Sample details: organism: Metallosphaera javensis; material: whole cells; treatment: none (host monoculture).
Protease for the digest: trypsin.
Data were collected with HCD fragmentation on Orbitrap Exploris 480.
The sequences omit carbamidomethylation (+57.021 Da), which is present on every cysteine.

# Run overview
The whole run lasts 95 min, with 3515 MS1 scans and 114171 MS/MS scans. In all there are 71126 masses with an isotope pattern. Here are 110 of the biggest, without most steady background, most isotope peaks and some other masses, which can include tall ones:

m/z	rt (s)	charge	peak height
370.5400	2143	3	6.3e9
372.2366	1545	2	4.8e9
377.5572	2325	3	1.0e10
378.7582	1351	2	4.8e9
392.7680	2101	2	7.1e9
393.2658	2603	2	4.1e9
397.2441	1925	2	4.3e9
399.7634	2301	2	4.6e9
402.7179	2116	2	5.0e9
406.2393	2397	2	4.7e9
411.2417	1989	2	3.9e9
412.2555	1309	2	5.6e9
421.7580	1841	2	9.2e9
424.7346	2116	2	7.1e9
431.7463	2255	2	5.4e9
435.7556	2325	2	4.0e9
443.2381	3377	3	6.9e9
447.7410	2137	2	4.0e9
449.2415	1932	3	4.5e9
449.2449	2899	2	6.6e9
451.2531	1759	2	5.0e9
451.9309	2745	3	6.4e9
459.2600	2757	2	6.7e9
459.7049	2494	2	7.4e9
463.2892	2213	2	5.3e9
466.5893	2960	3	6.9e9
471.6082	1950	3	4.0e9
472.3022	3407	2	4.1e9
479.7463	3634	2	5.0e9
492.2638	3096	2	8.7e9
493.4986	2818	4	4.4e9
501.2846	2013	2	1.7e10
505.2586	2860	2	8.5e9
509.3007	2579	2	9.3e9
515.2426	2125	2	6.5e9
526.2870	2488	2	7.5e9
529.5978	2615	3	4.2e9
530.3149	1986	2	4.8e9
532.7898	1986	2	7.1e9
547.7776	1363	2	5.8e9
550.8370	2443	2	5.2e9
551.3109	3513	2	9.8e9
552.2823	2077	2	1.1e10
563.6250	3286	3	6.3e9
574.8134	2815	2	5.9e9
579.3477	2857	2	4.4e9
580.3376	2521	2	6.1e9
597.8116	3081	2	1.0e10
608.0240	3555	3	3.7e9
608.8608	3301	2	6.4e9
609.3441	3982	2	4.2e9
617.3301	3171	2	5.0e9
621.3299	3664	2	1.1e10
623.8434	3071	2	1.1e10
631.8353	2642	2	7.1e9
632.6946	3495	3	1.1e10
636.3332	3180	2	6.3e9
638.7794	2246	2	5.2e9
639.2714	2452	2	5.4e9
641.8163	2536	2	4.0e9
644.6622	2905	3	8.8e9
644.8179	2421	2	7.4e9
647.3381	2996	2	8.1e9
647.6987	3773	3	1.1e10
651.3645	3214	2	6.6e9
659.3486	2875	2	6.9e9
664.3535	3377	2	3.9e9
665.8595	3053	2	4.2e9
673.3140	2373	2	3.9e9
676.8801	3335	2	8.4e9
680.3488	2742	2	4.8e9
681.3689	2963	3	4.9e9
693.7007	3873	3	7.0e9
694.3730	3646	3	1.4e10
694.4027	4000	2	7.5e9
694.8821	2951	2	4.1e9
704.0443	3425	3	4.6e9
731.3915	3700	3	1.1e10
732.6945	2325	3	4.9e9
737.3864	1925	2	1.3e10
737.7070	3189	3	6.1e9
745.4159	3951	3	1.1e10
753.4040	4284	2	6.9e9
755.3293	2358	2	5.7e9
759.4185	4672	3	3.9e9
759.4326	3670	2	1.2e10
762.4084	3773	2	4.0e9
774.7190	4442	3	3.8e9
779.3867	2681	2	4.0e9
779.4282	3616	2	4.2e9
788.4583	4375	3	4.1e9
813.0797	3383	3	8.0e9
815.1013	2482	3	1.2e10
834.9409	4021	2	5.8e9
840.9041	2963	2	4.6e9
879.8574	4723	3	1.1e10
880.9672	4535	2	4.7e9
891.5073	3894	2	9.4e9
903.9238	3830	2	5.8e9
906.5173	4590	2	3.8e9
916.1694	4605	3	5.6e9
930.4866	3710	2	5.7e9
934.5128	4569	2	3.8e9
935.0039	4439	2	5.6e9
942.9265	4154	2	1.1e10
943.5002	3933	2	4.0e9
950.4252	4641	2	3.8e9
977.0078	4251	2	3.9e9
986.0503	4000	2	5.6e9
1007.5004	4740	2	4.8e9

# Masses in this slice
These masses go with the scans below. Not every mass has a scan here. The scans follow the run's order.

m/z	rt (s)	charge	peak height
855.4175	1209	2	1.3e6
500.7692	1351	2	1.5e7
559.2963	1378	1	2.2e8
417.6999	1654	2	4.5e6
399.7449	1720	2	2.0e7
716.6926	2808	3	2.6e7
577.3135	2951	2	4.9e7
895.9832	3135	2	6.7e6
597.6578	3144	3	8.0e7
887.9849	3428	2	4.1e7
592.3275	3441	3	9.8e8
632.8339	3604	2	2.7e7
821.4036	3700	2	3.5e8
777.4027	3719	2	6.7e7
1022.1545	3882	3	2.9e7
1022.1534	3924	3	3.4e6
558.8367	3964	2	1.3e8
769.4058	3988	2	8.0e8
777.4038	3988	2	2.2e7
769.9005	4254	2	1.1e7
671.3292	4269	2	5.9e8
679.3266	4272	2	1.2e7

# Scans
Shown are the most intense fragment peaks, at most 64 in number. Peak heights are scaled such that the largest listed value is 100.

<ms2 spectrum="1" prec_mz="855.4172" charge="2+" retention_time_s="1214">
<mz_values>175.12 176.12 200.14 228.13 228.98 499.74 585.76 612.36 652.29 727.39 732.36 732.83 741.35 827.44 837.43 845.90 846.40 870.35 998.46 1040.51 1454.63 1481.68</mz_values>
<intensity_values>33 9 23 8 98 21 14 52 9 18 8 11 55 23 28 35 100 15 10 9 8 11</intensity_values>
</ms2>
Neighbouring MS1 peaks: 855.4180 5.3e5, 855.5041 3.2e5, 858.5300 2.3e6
What it could be: no confident match

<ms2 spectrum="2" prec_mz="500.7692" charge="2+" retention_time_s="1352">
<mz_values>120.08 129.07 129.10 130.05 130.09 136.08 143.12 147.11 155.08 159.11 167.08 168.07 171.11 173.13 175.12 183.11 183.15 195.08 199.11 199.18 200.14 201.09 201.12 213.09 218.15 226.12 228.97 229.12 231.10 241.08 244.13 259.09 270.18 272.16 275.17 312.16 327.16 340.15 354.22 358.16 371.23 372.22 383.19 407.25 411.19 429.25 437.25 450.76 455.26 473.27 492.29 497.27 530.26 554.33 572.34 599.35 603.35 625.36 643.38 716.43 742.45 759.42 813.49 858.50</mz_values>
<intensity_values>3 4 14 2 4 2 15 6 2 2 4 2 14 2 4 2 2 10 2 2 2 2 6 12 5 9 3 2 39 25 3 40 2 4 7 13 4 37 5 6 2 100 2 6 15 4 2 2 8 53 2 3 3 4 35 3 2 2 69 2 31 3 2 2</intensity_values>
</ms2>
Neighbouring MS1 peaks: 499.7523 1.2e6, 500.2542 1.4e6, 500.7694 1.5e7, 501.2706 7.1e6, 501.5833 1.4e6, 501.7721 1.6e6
What it could be:
1) EEVAVTPGAK, 0.99
Fragment assignments: 372.22 = y4; 643.38 = y7; 473.27 = y5; 259.09 = b2; 231.10 = a2; 340.15 = b3-H2O; 572.34 = y6; 742.45 = y8; 241.08 = b2-H2O; 411.19 = b4-H2O; 143.12 = internal VA-CO; 171.11 = internal VA; 129.10 = y1-H2O; 226.12 = internal PGA; 455.26 = y5-H2O; 275.17 = y3; 358.16 = b3; 147.11 = y1; 201.12 = y2-NH3; 354.22 = y4-H2O; 218.15 = y2; 327.16 = internal TPGA; 129.07 = internal GA; 554.33 = y6-H2O; 130.09 = y1-NH3; 272.16 = internal AVT; 371.23 = internal VAVT; 155.08 = internal PG; 199.11 = internal TP; 625.36 = y7-H2O; 229.12 = internal EV; 270.18 = internal VAV; 200.14 = y2-H2O

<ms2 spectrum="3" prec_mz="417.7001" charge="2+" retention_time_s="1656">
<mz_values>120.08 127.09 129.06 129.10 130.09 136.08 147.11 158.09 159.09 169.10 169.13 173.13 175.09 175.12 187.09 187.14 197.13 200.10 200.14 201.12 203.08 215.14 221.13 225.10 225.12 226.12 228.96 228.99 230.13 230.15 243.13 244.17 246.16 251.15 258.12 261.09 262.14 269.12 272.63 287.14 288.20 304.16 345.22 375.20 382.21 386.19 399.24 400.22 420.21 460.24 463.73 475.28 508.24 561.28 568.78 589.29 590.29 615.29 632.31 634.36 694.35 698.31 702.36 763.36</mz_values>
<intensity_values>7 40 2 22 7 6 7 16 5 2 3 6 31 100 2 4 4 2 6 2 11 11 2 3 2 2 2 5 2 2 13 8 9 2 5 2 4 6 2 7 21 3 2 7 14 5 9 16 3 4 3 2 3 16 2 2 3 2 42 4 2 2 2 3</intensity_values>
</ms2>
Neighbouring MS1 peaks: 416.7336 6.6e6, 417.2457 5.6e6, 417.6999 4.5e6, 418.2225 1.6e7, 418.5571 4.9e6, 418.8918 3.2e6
What it could be:
1) AMAWEAR, 0.99
Fragment assignments: 175.12 = y1; 632.31 = y5; 175.09 = a2; 561.28 = y4; 158.09 = y1-NH3; 203.08 = b2; 246.16 = y2; 375.20 = y3; 159.09 = imm(W); 258.12 = internal AW; 763.36 = y6; 272.63 = y4-NH3²⁺; 615.29 = y5-NH3

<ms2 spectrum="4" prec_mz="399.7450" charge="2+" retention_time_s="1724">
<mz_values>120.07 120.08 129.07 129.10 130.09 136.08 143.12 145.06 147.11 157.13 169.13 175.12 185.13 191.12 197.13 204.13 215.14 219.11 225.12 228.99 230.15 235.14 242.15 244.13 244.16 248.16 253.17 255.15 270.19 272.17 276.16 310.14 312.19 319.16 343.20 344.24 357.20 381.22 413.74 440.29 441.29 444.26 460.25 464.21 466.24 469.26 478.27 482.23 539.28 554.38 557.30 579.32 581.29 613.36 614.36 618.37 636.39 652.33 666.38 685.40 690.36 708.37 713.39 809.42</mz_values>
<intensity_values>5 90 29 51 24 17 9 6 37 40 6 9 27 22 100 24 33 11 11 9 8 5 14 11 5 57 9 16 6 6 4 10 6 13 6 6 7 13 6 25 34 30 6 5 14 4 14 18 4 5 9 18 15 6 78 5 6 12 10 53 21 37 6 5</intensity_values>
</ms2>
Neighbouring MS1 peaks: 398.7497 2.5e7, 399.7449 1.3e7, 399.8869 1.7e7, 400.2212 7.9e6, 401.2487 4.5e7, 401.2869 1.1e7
What it could be:
1) IAGLTAPR, 0.99
Fragment assignments: 614.36 = y6; 685.40 = y7; 157.13 = a2; 444.26 = y4; 185.13 = b2; 255.15 = y2-NH3; 242.15 = b3; 175.12 = y1; 272.17 = y2

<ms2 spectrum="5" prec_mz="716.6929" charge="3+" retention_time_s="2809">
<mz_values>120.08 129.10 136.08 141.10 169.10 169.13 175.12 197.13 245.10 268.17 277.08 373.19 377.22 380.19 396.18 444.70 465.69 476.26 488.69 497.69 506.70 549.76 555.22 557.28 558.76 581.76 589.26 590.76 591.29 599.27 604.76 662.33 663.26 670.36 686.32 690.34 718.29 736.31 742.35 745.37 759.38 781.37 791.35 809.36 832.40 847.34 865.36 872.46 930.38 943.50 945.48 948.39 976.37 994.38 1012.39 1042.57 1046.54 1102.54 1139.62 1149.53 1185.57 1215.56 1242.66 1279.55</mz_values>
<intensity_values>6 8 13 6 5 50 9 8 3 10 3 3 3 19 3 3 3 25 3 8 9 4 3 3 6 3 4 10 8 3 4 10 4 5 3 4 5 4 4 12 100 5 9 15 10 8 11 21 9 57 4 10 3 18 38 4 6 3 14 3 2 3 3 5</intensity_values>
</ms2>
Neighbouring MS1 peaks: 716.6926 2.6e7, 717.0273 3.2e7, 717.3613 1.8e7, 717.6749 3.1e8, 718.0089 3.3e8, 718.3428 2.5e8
What it could be:
1) AREFMSSPPVTLSPEDSVAK, 0.90
Fragment assignments: 809.36 = b7; 745.37 = y7; 832.40 = y8; 791.35 = b7-H2O; 129.10 = y1-H2O; 120.08 = imm(F); 1046.54 = y10; 670.36 = y13²⁺; 781.37 = a7; 945.48 = y9; 1242.66 = y12; 1102.54 = b10; 373.19 = y7²⁺; 396.18 = b7-H2O²⁺; 444.70 = b8-H2O²⁺; 1185.57 = b11-H2O
Probably mixed in: EGYKEEEM(ox)PVALPADGMIR, 3+, precursor 717.67. Ions: 175.12 = y1; 476.26 = y4; 591.29 = y5; 662.33 = y6; 736.31 = b6; 759.38 = y7; 865.36 = b7; 872.46 = y8; 943.50 = y9; 1012.39 = b8; 1042.57 = y10; 1139.62 = y11; 1279.55 = b11

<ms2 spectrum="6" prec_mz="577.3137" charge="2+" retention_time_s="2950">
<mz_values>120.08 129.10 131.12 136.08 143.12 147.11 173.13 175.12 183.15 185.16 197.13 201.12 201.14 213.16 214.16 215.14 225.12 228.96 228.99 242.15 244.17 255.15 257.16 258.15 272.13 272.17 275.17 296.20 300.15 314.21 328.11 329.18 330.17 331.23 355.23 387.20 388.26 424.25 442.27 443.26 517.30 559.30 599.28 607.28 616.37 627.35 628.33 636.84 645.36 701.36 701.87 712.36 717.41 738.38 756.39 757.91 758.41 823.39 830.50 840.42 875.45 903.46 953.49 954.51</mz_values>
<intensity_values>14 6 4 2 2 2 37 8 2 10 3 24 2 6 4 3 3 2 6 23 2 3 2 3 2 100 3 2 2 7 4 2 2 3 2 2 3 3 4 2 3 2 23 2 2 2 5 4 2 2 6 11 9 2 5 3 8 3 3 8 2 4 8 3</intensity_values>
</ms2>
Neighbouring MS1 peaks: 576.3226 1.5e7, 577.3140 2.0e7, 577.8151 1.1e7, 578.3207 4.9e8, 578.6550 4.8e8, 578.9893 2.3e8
What it could be:
1) SILQLPDDPR, 0.99
Fragment assignments: 272.17 = y2; 173.13 = a2; 201.12 = b2; 599.28 = y5; 242.15 = internal LQ; 712.36 = y6; 840.42 = y7; 175.12 = y1; 314.21 = b3; 442.27 = b4; 328.11 = internal PDD; 255.15 = y2-NH3; 823.39 = y7-NH3; 424.25 = b4-H2O; 296.20 = b3-H2O; 355.23 = internal ILQ; 387.20 = y3

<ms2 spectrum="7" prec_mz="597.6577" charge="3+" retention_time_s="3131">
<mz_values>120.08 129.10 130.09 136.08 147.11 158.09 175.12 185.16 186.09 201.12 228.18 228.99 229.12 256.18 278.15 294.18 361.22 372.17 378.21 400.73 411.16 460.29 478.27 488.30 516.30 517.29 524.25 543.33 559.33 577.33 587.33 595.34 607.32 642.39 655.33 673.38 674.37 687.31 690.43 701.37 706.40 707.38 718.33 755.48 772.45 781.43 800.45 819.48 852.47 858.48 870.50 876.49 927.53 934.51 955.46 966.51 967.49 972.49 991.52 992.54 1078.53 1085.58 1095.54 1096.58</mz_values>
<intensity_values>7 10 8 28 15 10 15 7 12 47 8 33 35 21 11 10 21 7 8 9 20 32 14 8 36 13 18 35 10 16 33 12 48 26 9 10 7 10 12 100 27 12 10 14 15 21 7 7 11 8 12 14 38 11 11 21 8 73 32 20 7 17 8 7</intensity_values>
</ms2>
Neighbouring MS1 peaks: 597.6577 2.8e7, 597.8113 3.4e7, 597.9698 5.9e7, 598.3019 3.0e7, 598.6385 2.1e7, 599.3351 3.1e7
What it could be:
1) RVPYANVGDLVM(ox)VSVR, 0.99
Fragment assignments: 701.37 = b6; 972.49 = b9; 607.32 = y5; 201.12 = internal DL-CO; 927.53 = y9-CH4SO; 516.30 = b4; 229.12 = internal DL; 543.33 = y5-CH4SO; 587.33 = b5; 991.52 = y9; 460.29 = y4; 136.08 = imm(Y); 706.40 = y6; 642.39 = y6-CH4SO; 256.18 = b2; 361.22 = y3; 1085.58 = b10; 772.45 = a7; 175.12 = y1; 755.48 = y7-CH4SO; 186.09 = internal AN; 870.50 = y8-CH4SO; 955.46 = b9-NH3; 934.51 = y8; 158.09 = y1-NH3; 673.38 = a6; 559.33 = a5; 400.73 = b7²⁺; 488.30 = a4; 228.18 = a2; 800.45 = b7; 819.48 = y7
Probably mixed in: SDHALYTQGELVSLMK, 3+, precursor 597.97. Ions: 147.11 = y1; 278.15 = y2; 411.16 = b4; 524.25 = b5; 687.31 = b6; 690.43 = y6

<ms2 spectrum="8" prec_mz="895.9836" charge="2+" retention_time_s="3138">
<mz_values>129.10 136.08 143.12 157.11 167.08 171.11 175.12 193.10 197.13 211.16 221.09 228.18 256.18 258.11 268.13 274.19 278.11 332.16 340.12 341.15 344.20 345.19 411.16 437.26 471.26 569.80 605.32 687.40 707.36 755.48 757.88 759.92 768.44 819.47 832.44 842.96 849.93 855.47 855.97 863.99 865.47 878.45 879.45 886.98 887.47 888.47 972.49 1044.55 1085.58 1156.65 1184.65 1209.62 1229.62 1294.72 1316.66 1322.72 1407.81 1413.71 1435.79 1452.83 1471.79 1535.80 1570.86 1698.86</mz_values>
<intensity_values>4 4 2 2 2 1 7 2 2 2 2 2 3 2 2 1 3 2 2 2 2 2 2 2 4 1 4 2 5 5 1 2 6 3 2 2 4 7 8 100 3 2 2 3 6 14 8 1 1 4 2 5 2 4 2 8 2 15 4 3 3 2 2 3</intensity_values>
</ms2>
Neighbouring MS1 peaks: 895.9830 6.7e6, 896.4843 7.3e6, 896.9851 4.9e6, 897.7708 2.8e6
The same neutral mass as scan 7, at another charge and at about the same time. Shared peaks include that scan's b2, b9, b10, y1 and y7.
What it could be:
1) RVPYANVGDLVM(ox)VSVR, 0.90
Fragment assignments: 863.99 = precursor-CH4SO²⁺; 1413.71 = b13-NH3; 972.49 = b9; 175.12 = y1; 887.47 = precursor-NH3²⁺; 755.48 = y7-CH4SO; 1156.65 = a11; 136.08 = imm(Y); 1471.79 = y14-CH4SO; 819.47 = y7; 256.18 = b2; 886.98 = precursor-H2O²⁺; 1184.65 = b11; 228.18 = a2; 344.20 = y3-NH3; 157.11 = y1-H2O; 1535.80 = y14; 274.19 = y2; 1085.58 = b10

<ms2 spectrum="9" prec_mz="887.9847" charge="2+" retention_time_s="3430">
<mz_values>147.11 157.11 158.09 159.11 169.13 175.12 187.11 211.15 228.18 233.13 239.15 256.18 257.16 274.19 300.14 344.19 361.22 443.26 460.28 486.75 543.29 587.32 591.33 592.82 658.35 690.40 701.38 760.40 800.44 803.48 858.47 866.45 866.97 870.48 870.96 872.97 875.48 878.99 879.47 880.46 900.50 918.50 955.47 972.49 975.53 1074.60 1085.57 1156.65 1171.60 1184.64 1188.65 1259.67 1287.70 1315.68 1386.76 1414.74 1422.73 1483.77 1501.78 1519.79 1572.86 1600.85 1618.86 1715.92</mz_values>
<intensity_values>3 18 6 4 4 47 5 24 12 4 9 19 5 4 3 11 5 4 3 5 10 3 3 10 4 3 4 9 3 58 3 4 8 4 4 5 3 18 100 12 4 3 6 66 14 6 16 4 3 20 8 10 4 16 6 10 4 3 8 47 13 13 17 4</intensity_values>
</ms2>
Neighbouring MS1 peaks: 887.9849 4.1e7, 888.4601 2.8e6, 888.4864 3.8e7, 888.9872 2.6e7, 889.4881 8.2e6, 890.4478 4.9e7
Against scan 7, this peptide measures about 16.00 Da lighter. Shared peaks include scan 7's b5, b6, b7, b9, b10, y1, y3 and y4. Shifted by that mass: that scan's y5 to 591.33, y6 to 690.40, y7 to 803.48, y8 to 918.50, y9 to 975.53.
What it could be:
1) RVPYANVGDLVMVSVR, 0.99
Fragment assignments: 879.47 = precursor-NH3²⁺; 972.49 = b9; 803.48 = y7; 1519.79 = y14; 175.12 = y1; 1184.64 = b11; 256.18 = b2; 157.11 = y1-H2O; 1618.86 = y15; 1085.57 = b10; 1315.68 = b12; 975.53 = y9; 1600.85 = b15; 1572.86 = a15; 228.18 = a2; 344.19 = y3-NH3; 1259.67 = y12; 592.82 = b11²⁺; 543.29 = b10²⁺; 1414.74 = b13; 239.15 = b2-NH3; 760.40 = y14²⁺; 1188.65 = y11; 1501.78 = b14; 158.09 = y1-NH3; 955.47 = b9-NH3; 1386.76 = a13; 1074.60 = y10; 187.11 = internal VS; 486.75 = b9²⁺; 257.16 = y2-NH3; 361.22 = y3; 159.11 = internal VS-CO; 701.38 = b6; 1422.73 = y13; 1156.65 = a11; 274.19 = y2; 658.35 = b12²⁺; 900.50 = y8-H2O; 443.26 = y4-NH3; 800.44 = b7; 1483.77 = b14-H2O; 591.33 = y5; 918.50 = y8; 587.32 = b5; 690.40 = y6; 460.28 = y4

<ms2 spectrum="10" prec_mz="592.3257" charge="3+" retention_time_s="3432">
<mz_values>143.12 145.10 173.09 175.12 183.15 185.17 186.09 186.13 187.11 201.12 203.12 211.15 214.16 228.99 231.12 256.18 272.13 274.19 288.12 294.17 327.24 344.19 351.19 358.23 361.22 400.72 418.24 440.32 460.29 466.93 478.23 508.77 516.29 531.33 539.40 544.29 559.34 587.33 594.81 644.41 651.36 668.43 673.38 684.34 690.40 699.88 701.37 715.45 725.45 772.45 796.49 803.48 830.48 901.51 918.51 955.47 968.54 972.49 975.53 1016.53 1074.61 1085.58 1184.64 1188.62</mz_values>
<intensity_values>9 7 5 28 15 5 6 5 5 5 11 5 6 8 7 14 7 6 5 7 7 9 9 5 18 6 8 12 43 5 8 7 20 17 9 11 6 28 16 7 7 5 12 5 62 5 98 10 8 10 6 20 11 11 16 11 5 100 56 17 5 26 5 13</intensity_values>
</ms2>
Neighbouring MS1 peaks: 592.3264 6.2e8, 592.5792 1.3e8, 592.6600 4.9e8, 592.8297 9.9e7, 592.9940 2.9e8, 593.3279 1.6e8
Same neutral mass as scan 9, at another charge and at about the same time. Shared peaks include scan 9's y2, y3, y4, y6, y7, y8, y9 and y10.
What it could be:
1) RVPYANVGDLVMVSVR, 0.99
Fragment assignments: 972.49 = b9; 701.37 = b6; 690.40 = y6; 975.53 = y9; 460.29 = y4; 587.33 = b5; 175.12 = y1; 1085.58 = b10; 803.48 = y7; 516.29 = b4; 361.22 = y3; 918.51 = y8; 256.18 = b2; 673.38 = a6; 955.47 = b9-NH3; 203.12 = internal VM-CO; 351.19 = b6²⁺; 344.19 = y3-NH3; 478.23 = b9-NH3²⁺; 272.13 = internal VGD; 231.12 = internal VM; 294.17 = b5²⁺; 186.09 = internal AN; 400.72 = b7²⁺; 274.19 = y2; 559.34 = a5; 1184.64 = b11; 684.34 = b6-NH3; 1074.61 = y10; 187.11 = internal VS

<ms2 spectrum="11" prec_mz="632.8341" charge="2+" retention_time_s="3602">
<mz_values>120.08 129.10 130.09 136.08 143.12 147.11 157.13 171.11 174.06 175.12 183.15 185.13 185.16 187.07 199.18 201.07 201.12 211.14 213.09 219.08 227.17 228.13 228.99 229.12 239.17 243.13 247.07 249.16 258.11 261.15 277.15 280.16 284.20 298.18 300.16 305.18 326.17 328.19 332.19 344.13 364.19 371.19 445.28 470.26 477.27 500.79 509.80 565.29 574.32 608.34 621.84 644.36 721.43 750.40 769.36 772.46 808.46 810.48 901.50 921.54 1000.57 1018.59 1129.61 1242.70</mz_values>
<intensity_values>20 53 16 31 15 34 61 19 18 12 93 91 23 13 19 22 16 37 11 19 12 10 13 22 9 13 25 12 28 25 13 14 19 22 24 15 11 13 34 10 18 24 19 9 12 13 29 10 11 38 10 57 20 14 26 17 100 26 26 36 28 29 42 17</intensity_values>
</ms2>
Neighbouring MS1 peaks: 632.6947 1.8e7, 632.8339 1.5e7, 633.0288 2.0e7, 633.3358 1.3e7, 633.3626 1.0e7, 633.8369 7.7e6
What it could be:
1) MDPLSIYIANK, 0.99
Fragment assignments: 808.46 = y7; 129.10 = y1-H2O; 608.34 = y5; 921.54 = y8; 332.19 = y3; 147.11 = y1; 136.08 = imm(Y); 509.80 = y9²⁺; 1018.59 = y9; 261.15 = y2; 247.07 = b2; 298.18 = internal PLS; 721.43 = y6; 219.08 = a2; 445.28 = y4; 364.19 = internal SIY; 130.09 = y1-NH3; 280.16 = internal PLS-H2O; 500.79 = y9-H2O²⁺; 574.32 = internal PLSIY; 326.17 = internal DPL; 344.13 = b3
Probably mixed in: IAVLDAALEVEKPEISAK, 3+, precursor 632.69. Ions: 185.13 = b2; 284.20 = b3; 305.18 = y3; 644.36 = y6; 772.46 = y7; 901.50 = y8; 1000.57 = y9; 1129.61 = y10; 1242.70 = y11

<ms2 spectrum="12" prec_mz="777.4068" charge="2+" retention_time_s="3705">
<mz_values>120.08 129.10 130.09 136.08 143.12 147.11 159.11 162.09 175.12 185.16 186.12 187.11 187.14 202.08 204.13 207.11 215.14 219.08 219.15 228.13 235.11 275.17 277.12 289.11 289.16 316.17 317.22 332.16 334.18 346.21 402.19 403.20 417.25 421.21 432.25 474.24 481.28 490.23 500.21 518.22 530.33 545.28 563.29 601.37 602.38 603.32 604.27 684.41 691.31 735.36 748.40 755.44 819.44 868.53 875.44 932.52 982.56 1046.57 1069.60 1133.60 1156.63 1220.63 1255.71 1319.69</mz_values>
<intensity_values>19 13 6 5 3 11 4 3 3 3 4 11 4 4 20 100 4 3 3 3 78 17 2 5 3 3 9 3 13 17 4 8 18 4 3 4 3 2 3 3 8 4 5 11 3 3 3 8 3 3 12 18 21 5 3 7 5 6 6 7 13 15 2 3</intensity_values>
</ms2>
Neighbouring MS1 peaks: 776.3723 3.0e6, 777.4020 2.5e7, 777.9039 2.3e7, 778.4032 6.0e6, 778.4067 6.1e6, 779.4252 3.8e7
What it could be:
1) SFVSSNLAM(ox)ALAAAGK, 0.99
Fragment assignments: 207.11 = a2; 235.11 = b2; 819.44 = y9; 204.13 = y2; 120.08 = imm(F); 417.25 = y5; 755.44 = y9-CH4SO; 275.17 = y3; 346.21 = y4; 1220.63 = y13; 1156.63 = y13-CH4SO; 334.18 = b3; 129.10 = y1-H2O; 748.40 = y8; 187.11 = y2-NH3; 601.37 = y7; 147.11 = y1; 530.33 = y6; 403.20 = b4-H2O; 684.41 = y8-CH4SO; 932.52 = y10; 1133.60 = y12; 1069.60 = y12-CH4SO; 1046.57 = y11; 130.09 = y1-NH3; 982.56 = y11-CH4SO; 868.53 = y10-CH4SO; 289.11 = internal SSN; 186.12 = y2-H2O; 421.21 = b4; 202.08 = internal SN; 735.36 = b7; 332.16 = internal LAM(ox); 219.08 = internal AM(ox); 316.17 = b3-H2O; 1319.69 = y14; 604.27 = b6-H2O; 228.13 = internal NL; 1255.71 = y14-CH4SO; 490.23 = b5-H2O

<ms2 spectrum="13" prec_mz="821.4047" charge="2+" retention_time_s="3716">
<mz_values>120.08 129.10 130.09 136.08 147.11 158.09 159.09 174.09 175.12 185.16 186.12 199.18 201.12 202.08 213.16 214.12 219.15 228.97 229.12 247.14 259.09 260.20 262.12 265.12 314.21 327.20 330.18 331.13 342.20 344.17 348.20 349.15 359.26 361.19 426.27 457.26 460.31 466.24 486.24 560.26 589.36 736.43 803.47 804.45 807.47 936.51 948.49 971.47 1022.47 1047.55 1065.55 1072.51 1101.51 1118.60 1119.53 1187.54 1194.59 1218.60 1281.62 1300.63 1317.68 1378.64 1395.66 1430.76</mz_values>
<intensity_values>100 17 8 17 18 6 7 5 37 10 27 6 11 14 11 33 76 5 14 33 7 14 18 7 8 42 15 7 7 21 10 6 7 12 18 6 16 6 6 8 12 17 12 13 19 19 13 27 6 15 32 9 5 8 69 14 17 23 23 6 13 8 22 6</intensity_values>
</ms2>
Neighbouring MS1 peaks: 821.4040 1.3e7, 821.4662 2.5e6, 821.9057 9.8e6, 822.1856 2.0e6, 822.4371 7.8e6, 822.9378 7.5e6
What it could be:
1) VFNSEEEAFETVLK, 0.99
Fragment assignments: 120.08 = imm(F); 219.15 = a2; 247.14 = b2; 1065.55 = y9; 1281.62 = y11; 1395.66 = y12; 807.47 = y7; 936.51 = y8; 262.12 = internal FN; 147.11 = y1; 1194.59 = y10; 736.43 = y6; 129.10 = y1-H2O; 460.31 = y4; 1047.55 = y9-H2O; 260.20 = y2; 202.08 = internal NS; 589.36 = y5; 361.19 = b3; 213.16 = internal VL; 201.12 = internal TV; 185.16 = internal VL-CO; 1378.64 = y12-NH3; 130.09 = y1-NH3; 314.21 = internal TVL; 331.13 = internal NSE; 359.26 = y3; 259.09 = internal EE; 349.15 = internal FNS; 174.09 = internal NS-CO

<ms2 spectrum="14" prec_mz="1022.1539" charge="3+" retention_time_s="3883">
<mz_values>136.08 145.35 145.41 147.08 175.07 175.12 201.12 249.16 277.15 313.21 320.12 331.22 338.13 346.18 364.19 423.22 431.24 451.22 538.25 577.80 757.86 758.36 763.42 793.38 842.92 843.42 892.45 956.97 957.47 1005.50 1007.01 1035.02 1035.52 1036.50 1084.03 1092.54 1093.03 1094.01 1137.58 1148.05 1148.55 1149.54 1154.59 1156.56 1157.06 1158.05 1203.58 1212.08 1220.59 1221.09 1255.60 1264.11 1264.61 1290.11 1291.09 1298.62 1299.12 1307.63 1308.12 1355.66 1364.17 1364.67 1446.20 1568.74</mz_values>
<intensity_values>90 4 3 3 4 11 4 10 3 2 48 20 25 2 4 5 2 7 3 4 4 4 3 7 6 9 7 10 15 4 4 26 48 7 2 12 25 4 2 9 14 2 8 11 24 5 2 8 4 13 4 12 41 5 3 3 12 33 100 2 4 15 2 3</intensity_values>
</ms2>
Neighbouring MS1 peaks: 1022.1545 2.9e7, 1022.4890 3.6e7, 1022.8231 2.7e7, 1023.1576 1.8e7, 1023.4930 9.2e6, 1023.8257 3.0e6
What it could be:
1) SSYISSQQDGVEVVAGTSDYVEFLGDRR, 0.99
Fragment assignments: 1308.12 = y24²⁺+i; 136.08 = imm(Y); 320.12 = b3-H2O; 1035.52 = y19²⁺+i; 1307.63 = y24²⁺; 1035.02 = y19²⁺; 338.13 = b3; 1157.06 = y21²⁺+i; 331.22 = y2; 957.47 = y17²⁺+i; 1148.55 = y21-NH3²⁺+i; 1264.11 = y23²⁺; 1299.12 = y24-NH3²⁺; 1156.56 = y21²⁺; 175.12 = y1; 249.16 = internal YI-CO; 956.97 = y17²⁺; 1148.05 = y21-NH3²⁺; 843.42 = y15²⁺+i; 1212.08 = y22-NH3²⁺; 1154.59 = y9; 892.45 = y7; 793.38 = y14²⁺; 451.22 = b4; 842.92 = y15²⁺; 423.22 = a4; 1255.60 = y23-NH3²⁺; 201.12 = internal IS; 1220.59 = y22²⁺; 758.36 = y13²⁺+i; 757.86 = y13²⁺; 577.80 = y9²⁺; 1364.17 = y25²⁺; 175.07 = b2; 364.19 = internal SYI; 277.15 = internal YI; 538.25 = b5; 147.08 = a2; 1298.62 = y24-H2O²⁺; 763.42 = y6; 1568.74 = y14-NH3; 1084.03 = y20-NH3²⁺; 346.18 = internal SYI-H2O; 1355.66 = y25-NH3²⁺; 1137.58 = y9-NH3; 313.21 = y2-H2O

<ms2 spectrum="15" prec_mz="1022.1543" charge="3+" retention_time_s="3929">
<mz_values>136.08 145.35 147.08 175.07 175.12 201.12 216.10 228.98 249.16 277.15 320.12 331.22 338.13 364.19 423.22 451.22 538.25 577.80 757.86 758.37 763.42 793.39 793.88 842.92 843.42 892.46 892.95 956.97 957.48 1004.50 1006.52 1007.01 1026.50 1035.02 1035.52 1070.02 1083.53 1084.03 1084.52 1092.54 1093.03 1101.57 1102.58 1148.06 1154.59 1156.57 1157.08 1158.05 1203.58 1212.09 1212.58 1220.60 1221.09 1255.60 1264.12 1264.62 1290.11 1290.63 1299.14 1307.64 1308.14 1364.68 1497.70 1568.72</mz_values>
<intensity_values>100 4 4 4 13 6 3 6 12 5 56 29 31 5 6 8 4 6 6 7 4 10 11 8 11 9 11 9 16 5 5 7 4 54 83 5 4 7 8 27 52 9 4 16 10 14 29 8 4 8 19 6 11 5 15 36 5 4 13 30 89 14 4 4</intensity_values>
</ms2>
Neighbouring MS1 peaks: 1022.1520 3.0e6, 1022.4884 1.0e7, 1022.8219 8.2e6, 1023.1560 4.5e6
The same precursor as scan 14. Recurring here: scan 14's y14²⁺, y15²⁺, y17²⁺, y19²⁺, y21²⁺, y22²⁺, y23²⁺ and y24²⁺.
What it could be:
1) SSYISSQQDGVEVVAGTSDYVEFLGDRR, 0.99
Fragment assignments: 136.08 = imm(Y); 1308.14 = y24²⁺+i; 1035.52 = y19²⁺+i; 320.12 = b3-H2O; 1035.02 = y19²⁺; 1264.62 = y23²⁺+i; 338.13 = b3; 1307.64 = y24²⁺; 1157.08 = y21²⁺+i; 331.22 = y2; 1092.54 = y20²⁺; 1212.58 = y22-NH3²⁺+i; 957.48 = y17²⁺+i; 1148.06 = y21-NH3²⁺; 1264.12 = y23²⁺; 1156.57 = y21²⁺; 175.12 = y1; 1299.14 = y24-NH3²⁺; 249.16 = internal YI-CO; 793.88 = y14²⁺+i; 843.42 = y15²⁺+i; 1154.59 = y9; 793.39 = y14²⁺; 892.46 = y7; 956.97 = y17²⁺; 1212.09 = y22-NH3²⁺; 842.92 = y15²⁺; 451.22 = b4; 758.37 = y13²⁺+i; 1007.01 = y18²⁺+i; 1084.03 = y20-NH3²⁺; 423.22 = a4; 201.12 = internal IS; 757.86 = y13²⁺; 1220.60 = y22²⁺; 577.80 = y9²⁺; 1255.60 = y23-NH3²⁺; 1006.52 = y18²⁺; 277.15 = internal YI; 364.19 = internal SYI; 175.07 = b2; 538.25 = b5; 1497.70 = y13-NH3; 763.42 = y6; 147.08 = a2; 1083.53 = y20-H2O²⁺; 1568.72 = y14-NH3; 1026.50 = y19-NH3²⁺; 216.10 = internal SQ

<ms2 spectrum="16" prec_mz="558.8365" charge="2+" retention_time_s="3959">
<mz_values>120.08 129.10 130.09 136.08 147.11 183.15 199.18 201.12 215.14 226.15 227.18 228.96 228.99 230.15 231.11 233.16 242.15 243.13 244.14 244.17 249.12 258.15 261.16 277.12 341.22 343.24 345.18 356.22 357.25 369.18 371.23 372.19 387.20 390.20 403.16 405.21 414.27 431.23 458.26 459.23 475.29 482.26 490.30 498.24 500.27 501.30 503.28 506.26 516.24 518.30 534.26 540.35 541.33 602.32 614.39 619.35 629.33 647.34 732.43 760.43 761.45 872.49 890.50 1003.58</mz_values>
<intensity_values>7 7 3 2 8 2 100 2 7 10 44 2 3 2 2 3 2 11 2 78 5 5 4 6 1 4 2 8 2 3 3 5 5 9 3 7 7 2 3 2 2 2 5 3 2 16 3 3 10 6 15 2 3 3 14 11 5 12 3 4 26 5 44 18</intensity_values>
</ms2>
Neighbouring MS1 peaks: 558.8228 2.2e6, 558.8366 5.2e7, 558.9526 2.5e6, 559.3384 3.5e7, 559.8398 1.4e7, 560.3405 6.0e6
What it could be:
1) ILEFLSGIPK, 0.99
Fragment assignments: 199.18 = a2; 244.17 = y2; 890.50 = y8; 227.18 = b2; 761.45 = y7; 1003.58 = y9; 501.30 = y5; 614.39 = y6; 243.13 = internal LE; 226.15 = y2-H2O; 390.20 = internal LEF; 147.11 = y1; 356.22 = b3; 129.10 = y1-H2O; 215.14 = internal LE-CO; 414.27 = y4; 405.21 = internal FLSG; 120.08 = imm(F); 277.12 = internal EF; 872.49 = y8-H2O; 249.12 = internal EF-CO; 258.15 = internal LSG; 372.19 = internal LEF-H2O; 261.16 = internal FL; 760.43 = b7; 732.43 = a7; 503.28 = b4; 233.16 = internal FL-CO; 371.23 = internal LSGI; 130.09 = y1-NH3; 242.15 = y5-H2O²⁺; 475.29 = a4; 201.12 = internal LS; 357.25 = y3

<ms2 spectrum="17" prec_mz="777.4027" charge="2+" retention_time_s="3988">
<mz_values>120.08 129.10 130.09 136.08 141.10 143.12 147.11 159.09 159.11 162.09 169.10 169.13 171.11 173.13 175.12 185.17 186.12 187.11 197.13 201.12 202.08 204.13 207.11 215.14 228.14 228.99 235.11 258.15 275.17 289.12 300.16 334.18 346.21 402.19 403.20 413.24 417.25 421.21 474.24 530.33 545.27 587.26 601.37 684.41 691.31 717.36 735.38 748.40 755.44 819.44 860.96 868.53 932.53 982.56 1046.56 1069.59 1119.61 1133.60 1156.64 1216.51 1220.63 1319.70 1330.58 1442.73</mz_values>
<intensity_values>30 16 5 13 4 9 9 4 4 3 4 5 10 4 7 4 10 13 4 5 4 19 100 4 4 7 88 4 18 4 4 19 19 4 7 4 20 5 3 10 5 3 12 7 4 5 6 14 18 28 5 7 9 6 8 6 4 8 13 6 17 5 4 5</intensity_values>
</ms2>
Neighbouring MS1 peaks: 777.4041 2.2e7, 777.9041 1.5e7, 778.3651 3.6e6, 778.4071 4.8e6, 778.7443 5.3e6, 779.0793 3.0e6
Same precursor as scan 12, but 5 min later. Recurring here: that scan's y7, y8, y9, y10, y11, y12, y13 and y14.
What it could be:
1) SFVSSNLAM(ox)ALAAAGK, 0.99
Fragment assignments: 207.11 = a2; 235.11 = b2; 120.08 = imm(F); 819.44 = y9; 417.25 = y5; 334.18 = b3; 346.21 = y4; 204.13 = y2; 275.17 = y3; 755.44 = y9-CH4SO; 1220.63 = y13; 129.10 = y1-H2O; 748.40 = y8; 187.11 = y2-NH3; 1156.64 = y13-CH4SO; 601.37 = y7; 186.12 = y2-H2O; 530.33 = y6; 932.53 = y10; 147.11 = y1; 1133.60 = y12; 1046.56 = y11; 403.20 = b4-H2O; 684.41 = y8-CH4SO; 982.56 = y11-CH4SO; 130.09 = y1-NH3; 1319.70 = y14; 421.21 = b4; 717.36 = b7-H2O; 289.12 = internal SSN; 228.14 = internal NL; 202.08 = internal SN; 258.15 = y3-NH3

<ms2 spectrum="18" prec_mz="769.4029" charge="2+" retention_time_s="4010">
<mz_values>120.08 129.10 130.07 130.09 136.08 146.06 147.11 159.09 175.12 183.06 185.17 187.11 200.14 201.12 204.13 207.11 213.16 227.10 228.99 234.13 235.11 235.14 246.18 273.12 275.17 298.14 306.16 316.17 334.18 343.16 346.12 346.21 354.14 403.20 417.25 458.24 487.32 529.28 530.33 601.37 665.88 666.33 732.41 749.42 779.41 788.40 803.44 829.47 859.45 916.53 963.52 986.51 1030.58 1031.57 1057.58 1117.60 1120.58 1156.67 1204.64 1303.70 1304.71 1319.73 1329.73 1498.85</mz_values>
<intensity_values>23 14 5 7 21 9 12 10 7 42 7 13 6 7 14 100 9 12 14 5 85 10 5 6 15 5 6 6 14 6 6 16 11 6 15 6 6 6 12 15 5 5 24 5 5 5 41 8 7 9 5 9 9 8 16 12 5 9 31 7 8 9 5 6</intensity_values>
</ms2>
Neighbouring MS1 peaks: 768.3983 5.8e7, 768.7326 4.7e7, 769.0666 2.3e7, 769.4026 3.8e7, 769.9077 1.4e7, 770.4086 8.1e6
Relative to scan 17, the neutral mass is about 16.00 Da lighter. Recurring here: that scan's b3, y1, y2, y3, y4, y5, y6 and y7. Moved by the same mass: scan 17's y8 to 732.41, y9 to 803.44, y10 to 916.53, y11 to 1030.58, y12 to 1117.60.
What it could be:
1) SFVSSNLAMALAAAGK, 0.99
Fragment assignments: 207.11 = a2; 235.11 = b2; 803.44 = y9; 1204.64 = y13; 732.41 = y8; 120.08 = imm(F); 346.21 = y4; 417.25 = y5; 275.17 = y3; 601.37 = y7; 129.10 = y1-H2O; 334.18 = b3; 204.13 = y2; 187.11 = y2-NH3; 147.11 = y1; 1117.60 = y12; 530.33 = y6; 916.53 = y10; 1030.58 = y11; 1304.71 = y14+i; 130.09 = y1-NH3; 1303.70 = y14; 316.17 = b3-H2O; 403.20 = b4-H2O; 788.40 = b8-H2O

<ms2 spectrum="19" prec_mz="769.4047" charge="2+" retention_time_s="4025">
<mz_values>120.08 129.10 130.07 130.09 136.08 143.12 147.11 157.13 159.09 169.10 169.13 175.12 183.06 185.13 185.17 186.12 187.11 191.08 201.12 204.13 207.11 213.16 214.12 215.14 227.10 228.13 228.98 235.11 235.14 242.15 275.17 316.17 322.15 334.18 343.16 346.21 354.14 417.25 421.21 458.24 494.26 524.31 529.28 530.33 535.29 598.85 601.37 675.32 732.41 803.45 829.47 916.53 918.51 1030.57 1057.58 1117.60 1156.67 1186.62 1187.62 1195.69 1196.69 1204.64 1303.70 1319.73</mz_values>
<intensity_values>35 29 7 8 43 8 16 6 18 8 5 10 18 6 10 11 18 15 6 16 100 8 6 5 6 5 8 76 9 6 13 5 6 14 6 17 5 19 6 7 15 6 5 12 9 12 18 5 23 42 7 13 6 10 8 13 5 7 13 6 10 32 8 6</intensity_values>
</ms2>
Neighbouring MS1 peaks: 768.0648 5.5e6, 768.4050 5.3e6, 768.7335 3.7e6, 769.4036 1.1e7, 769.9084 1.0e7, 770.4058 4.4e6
The same precursor as scan 18 and at about the same time. The peaks in common include scan 18's y7, y8, y9, y10, y11, y12, y13 and y14.
What it could be:
1) SFVSSNLAMALAAAGK, 0.99
Fragment assignments: 207.11 = a2; 235.11 = b2; 803.45 = y9; 120.08 = imm(F); 1204.64 = y13; 129.10 = y1-H2O; 732.41 = y8; 417.25 = y5; 601.37 = y7; 187.11 = y2-NH3; 346.21 = y4; 147.11 = y1; 204.13 = y2; 334.18 = b3; 275.17 = y3; 1117.60 = y12; 916.53 = y10; 530.33 = y6; 186.12 = y2-H2O; 1030.57 = y11; 1303.70 = y14; 130.09 = y1-NH3; 1186.62 = y13-H2O; 214.12 = internal AAA; 157.13 = internal LA-CO; 185.13 = internal LA; 421.21 = b4; 228.13 = internal NL; 316.17 = b3-H2O

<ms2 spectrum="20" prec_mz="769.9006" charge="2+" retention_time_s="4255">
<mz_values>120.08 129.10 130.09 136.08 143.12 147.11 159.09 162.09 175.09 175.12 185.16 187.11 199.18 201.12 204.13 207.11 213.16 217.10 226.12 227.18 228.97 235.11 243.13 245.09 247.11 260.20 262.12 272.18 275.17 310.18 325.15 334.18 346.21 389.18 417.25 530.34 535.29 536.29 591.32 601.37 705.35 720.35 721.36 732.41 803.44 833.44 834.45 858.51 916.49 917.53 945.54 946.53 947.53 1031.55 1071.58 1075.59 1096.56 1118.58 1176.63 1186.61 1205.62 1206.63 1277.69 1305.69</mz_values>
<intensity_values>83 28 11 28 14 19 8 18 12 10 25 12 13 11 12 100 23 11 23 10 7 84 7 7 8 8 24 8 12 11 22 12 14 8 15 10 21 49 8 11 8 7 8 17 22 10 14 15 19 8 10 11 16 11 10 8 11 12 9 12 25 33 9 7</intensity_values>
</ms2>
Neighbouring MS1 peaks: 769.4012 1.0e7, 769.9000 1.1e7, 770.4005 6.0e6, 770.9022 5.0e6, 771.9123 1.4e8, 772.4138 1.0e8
Compared with scan 19, the neutral mass is about 0.99 Da heavier. The peaks in common include that scan's y2, y3, y4, y5, y6, y7, y8 and y9. Shifted by that mass: scan 19's y11 to 1031.55, y12 to 1118.58, y13 to 1205.62.
What it could be:
1) SFVSSN(deam)LAMALAAAGK, 0.90
Fragment assignments: 207.11 = a2; 235.11 = b2; 120.08 = imm(F); 1206.63 = y13+i; 129.10 = y1-H2O; 1205.62 = y13; 803.44 = y9; 147.11 = y1; 732.41 = y8; 417.25 = y5; 346.21 = y4; 334.18 = b3; 187.11 = y2-NH3; 275.17 = y3; 204.13 = y2; 1118.58 = y12; 601.37 = y7; 1031.55 = y11; 130.09 = y1-NH3; 217.10 = b2-H2O; 530.34 = y6

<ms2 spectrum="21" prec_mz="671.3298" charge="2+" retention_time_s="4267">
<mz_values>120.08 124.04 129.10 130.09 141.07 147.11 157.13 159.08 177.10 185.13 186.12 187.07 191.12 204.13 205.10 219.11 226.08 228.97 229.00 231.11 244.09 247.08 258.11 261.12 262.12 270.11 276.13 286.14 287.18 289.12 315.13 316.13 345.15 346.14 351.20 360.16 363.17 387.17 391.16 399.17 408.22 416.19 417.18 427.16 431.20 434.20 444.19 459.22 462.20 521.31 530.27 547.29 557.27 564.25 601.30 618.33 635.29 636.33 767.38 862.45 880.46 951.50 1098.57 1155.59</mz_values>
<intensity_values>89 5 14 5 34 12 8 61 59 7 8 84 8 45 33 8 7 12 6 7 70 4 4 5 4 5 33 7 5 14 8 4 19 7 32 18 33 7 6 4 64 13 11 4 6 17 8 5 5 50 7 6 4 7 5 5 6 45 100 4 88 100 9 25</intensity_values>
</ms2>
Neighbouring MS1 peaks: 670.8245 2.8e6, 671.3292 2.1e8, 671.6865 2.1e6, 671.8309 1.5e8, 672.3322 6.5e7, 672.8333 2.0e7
What it could be:
1) GEGFALMDLGFGK, 0.99
Fragment assignments: 767.38 = y7; 951.50 = y9; 120.08 = imm(F); 880.46 = y8; 187.07 = b2; 244.09 = b3; 408.22 = y4; 159.08 = a2; 177.10 = internal GF-CO; 521.31 = y5; 204.13 = y2; 636.33 = y6; 205.10 = internal GF; 363.17 = a4; 276.13 = internal GFA; 351.20 = y3; 1155.59 = y11; 360.16 = internal LMD; 434.20 = a5; 129.10 = y1-H2O; 147.11 = y1; 1098.57 = y10; 191.12 = internal FA-CO; 219.11 = internal FA; 444.19 = b5-H2O; 186.12 = y2-H2O; 157.13 = internal AL-CO; 286.14 = internal DLG; 185.13 = internal AL; 226.08 = b3-H2O; 431.20 = internal ALMD; 391.16 = b4; 462.20 = b5; 130.09 = y1-NH3; 618.33 = y6-H2O; 262.12 = internal GFG; 557.27 = b6-H2O; 247.08 = internal MD; 862.45 = y8-H2O

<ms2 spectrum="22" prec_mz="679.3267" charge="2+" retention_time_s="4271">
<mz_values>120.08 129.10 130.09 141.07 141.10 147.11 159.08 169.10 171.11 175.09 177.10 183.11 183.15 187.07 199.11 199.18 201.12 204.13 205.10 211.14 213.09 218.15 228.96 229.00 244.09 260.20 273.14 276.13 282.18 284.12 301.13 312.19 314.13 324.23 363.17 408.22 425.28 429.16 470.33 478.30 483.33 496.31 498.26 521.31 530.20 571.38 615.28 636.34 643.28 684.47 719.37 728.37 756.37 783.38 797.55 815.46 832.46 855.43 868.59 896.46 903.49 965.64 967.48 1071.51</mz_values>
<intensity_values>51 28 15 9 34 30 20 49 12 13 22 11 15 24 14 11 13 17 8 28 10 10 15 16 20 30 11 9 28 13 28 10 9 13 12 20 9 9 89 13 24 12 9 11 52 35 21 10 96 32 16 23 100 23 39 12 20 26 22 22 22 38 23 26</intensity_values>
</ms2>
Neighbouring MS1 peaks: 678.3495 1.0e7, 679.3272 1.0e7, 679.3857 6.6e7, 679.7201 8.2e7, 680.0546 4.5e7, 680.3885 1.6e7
Compared with scan 21, the neutral mass is about 15.99 Da heavier. Recurring here: scan 21's b2, b3, y1, y2, y4, y5 and y6. Shifted by that mass: scan 21's y7 to 783.38, y8 to 896.46, y9 to 967.48.
What it could be:
1) GEGFALM(ox)DLGFGK, 0.99
Fragment assignments: 120.08 = imm(F); 147.11 = y1; 129.10 = y1-H2O; 187.07 = b2; 967.48 = y9; 783.38 = y7; 903.49 = y9-CH4SO; 896.46 = y8; 832.46 = y8-CH4SO; 408.22 = y4; 159.08 = a2; 244.09 = b3; 204.13 = y2; 130.09 = y1-NH3; 521.31 = y5; 636.34 = y6

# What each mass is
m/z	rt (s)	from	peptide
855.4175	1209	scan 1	unknown
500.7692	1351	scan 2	EEVAVTPGAK
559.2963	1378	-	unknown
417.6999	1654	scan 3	AMAWEAR
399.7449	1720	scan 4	IAGLTAPR
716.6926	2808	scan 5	AREFMSSPPVTLSPEDSVAK
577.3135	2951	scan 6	SILQLPDDPR
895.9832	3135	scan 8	RVPYANVGDLVM(ox)VSVR
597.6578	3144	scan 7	RVPYANVGDLVM(ox)VSVR
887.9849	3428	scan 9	RVPYANVGDLVMVSVR
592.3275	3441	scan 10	RVPYANVGDLVMVSVR
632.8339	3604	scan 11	MDPLSIYIANK
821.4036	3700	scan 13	VFNSEEEAFETVLK
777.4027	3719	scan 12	SFVSSNLAM(ox)ALAAAGK
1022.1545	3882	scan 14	SSYISSQQDGVEVVAGTSDYVEFLGDRR
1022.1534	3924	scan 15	SSYISSQQDGVEVVAGTSDYVEFLGDRR
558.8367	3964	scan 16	ILEFLSGIPK
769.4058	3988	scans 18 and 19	SFVSSNLAMALAAAGK
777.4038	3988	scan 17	SFVSSNLAM(ox)ALAAAGK
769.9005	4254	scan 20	SFVSSN(deam)LAMALAAAGK
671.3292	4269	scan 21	GEGFALMDLGFGK
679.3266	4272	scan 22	GEGFALM(ox)DLGFGK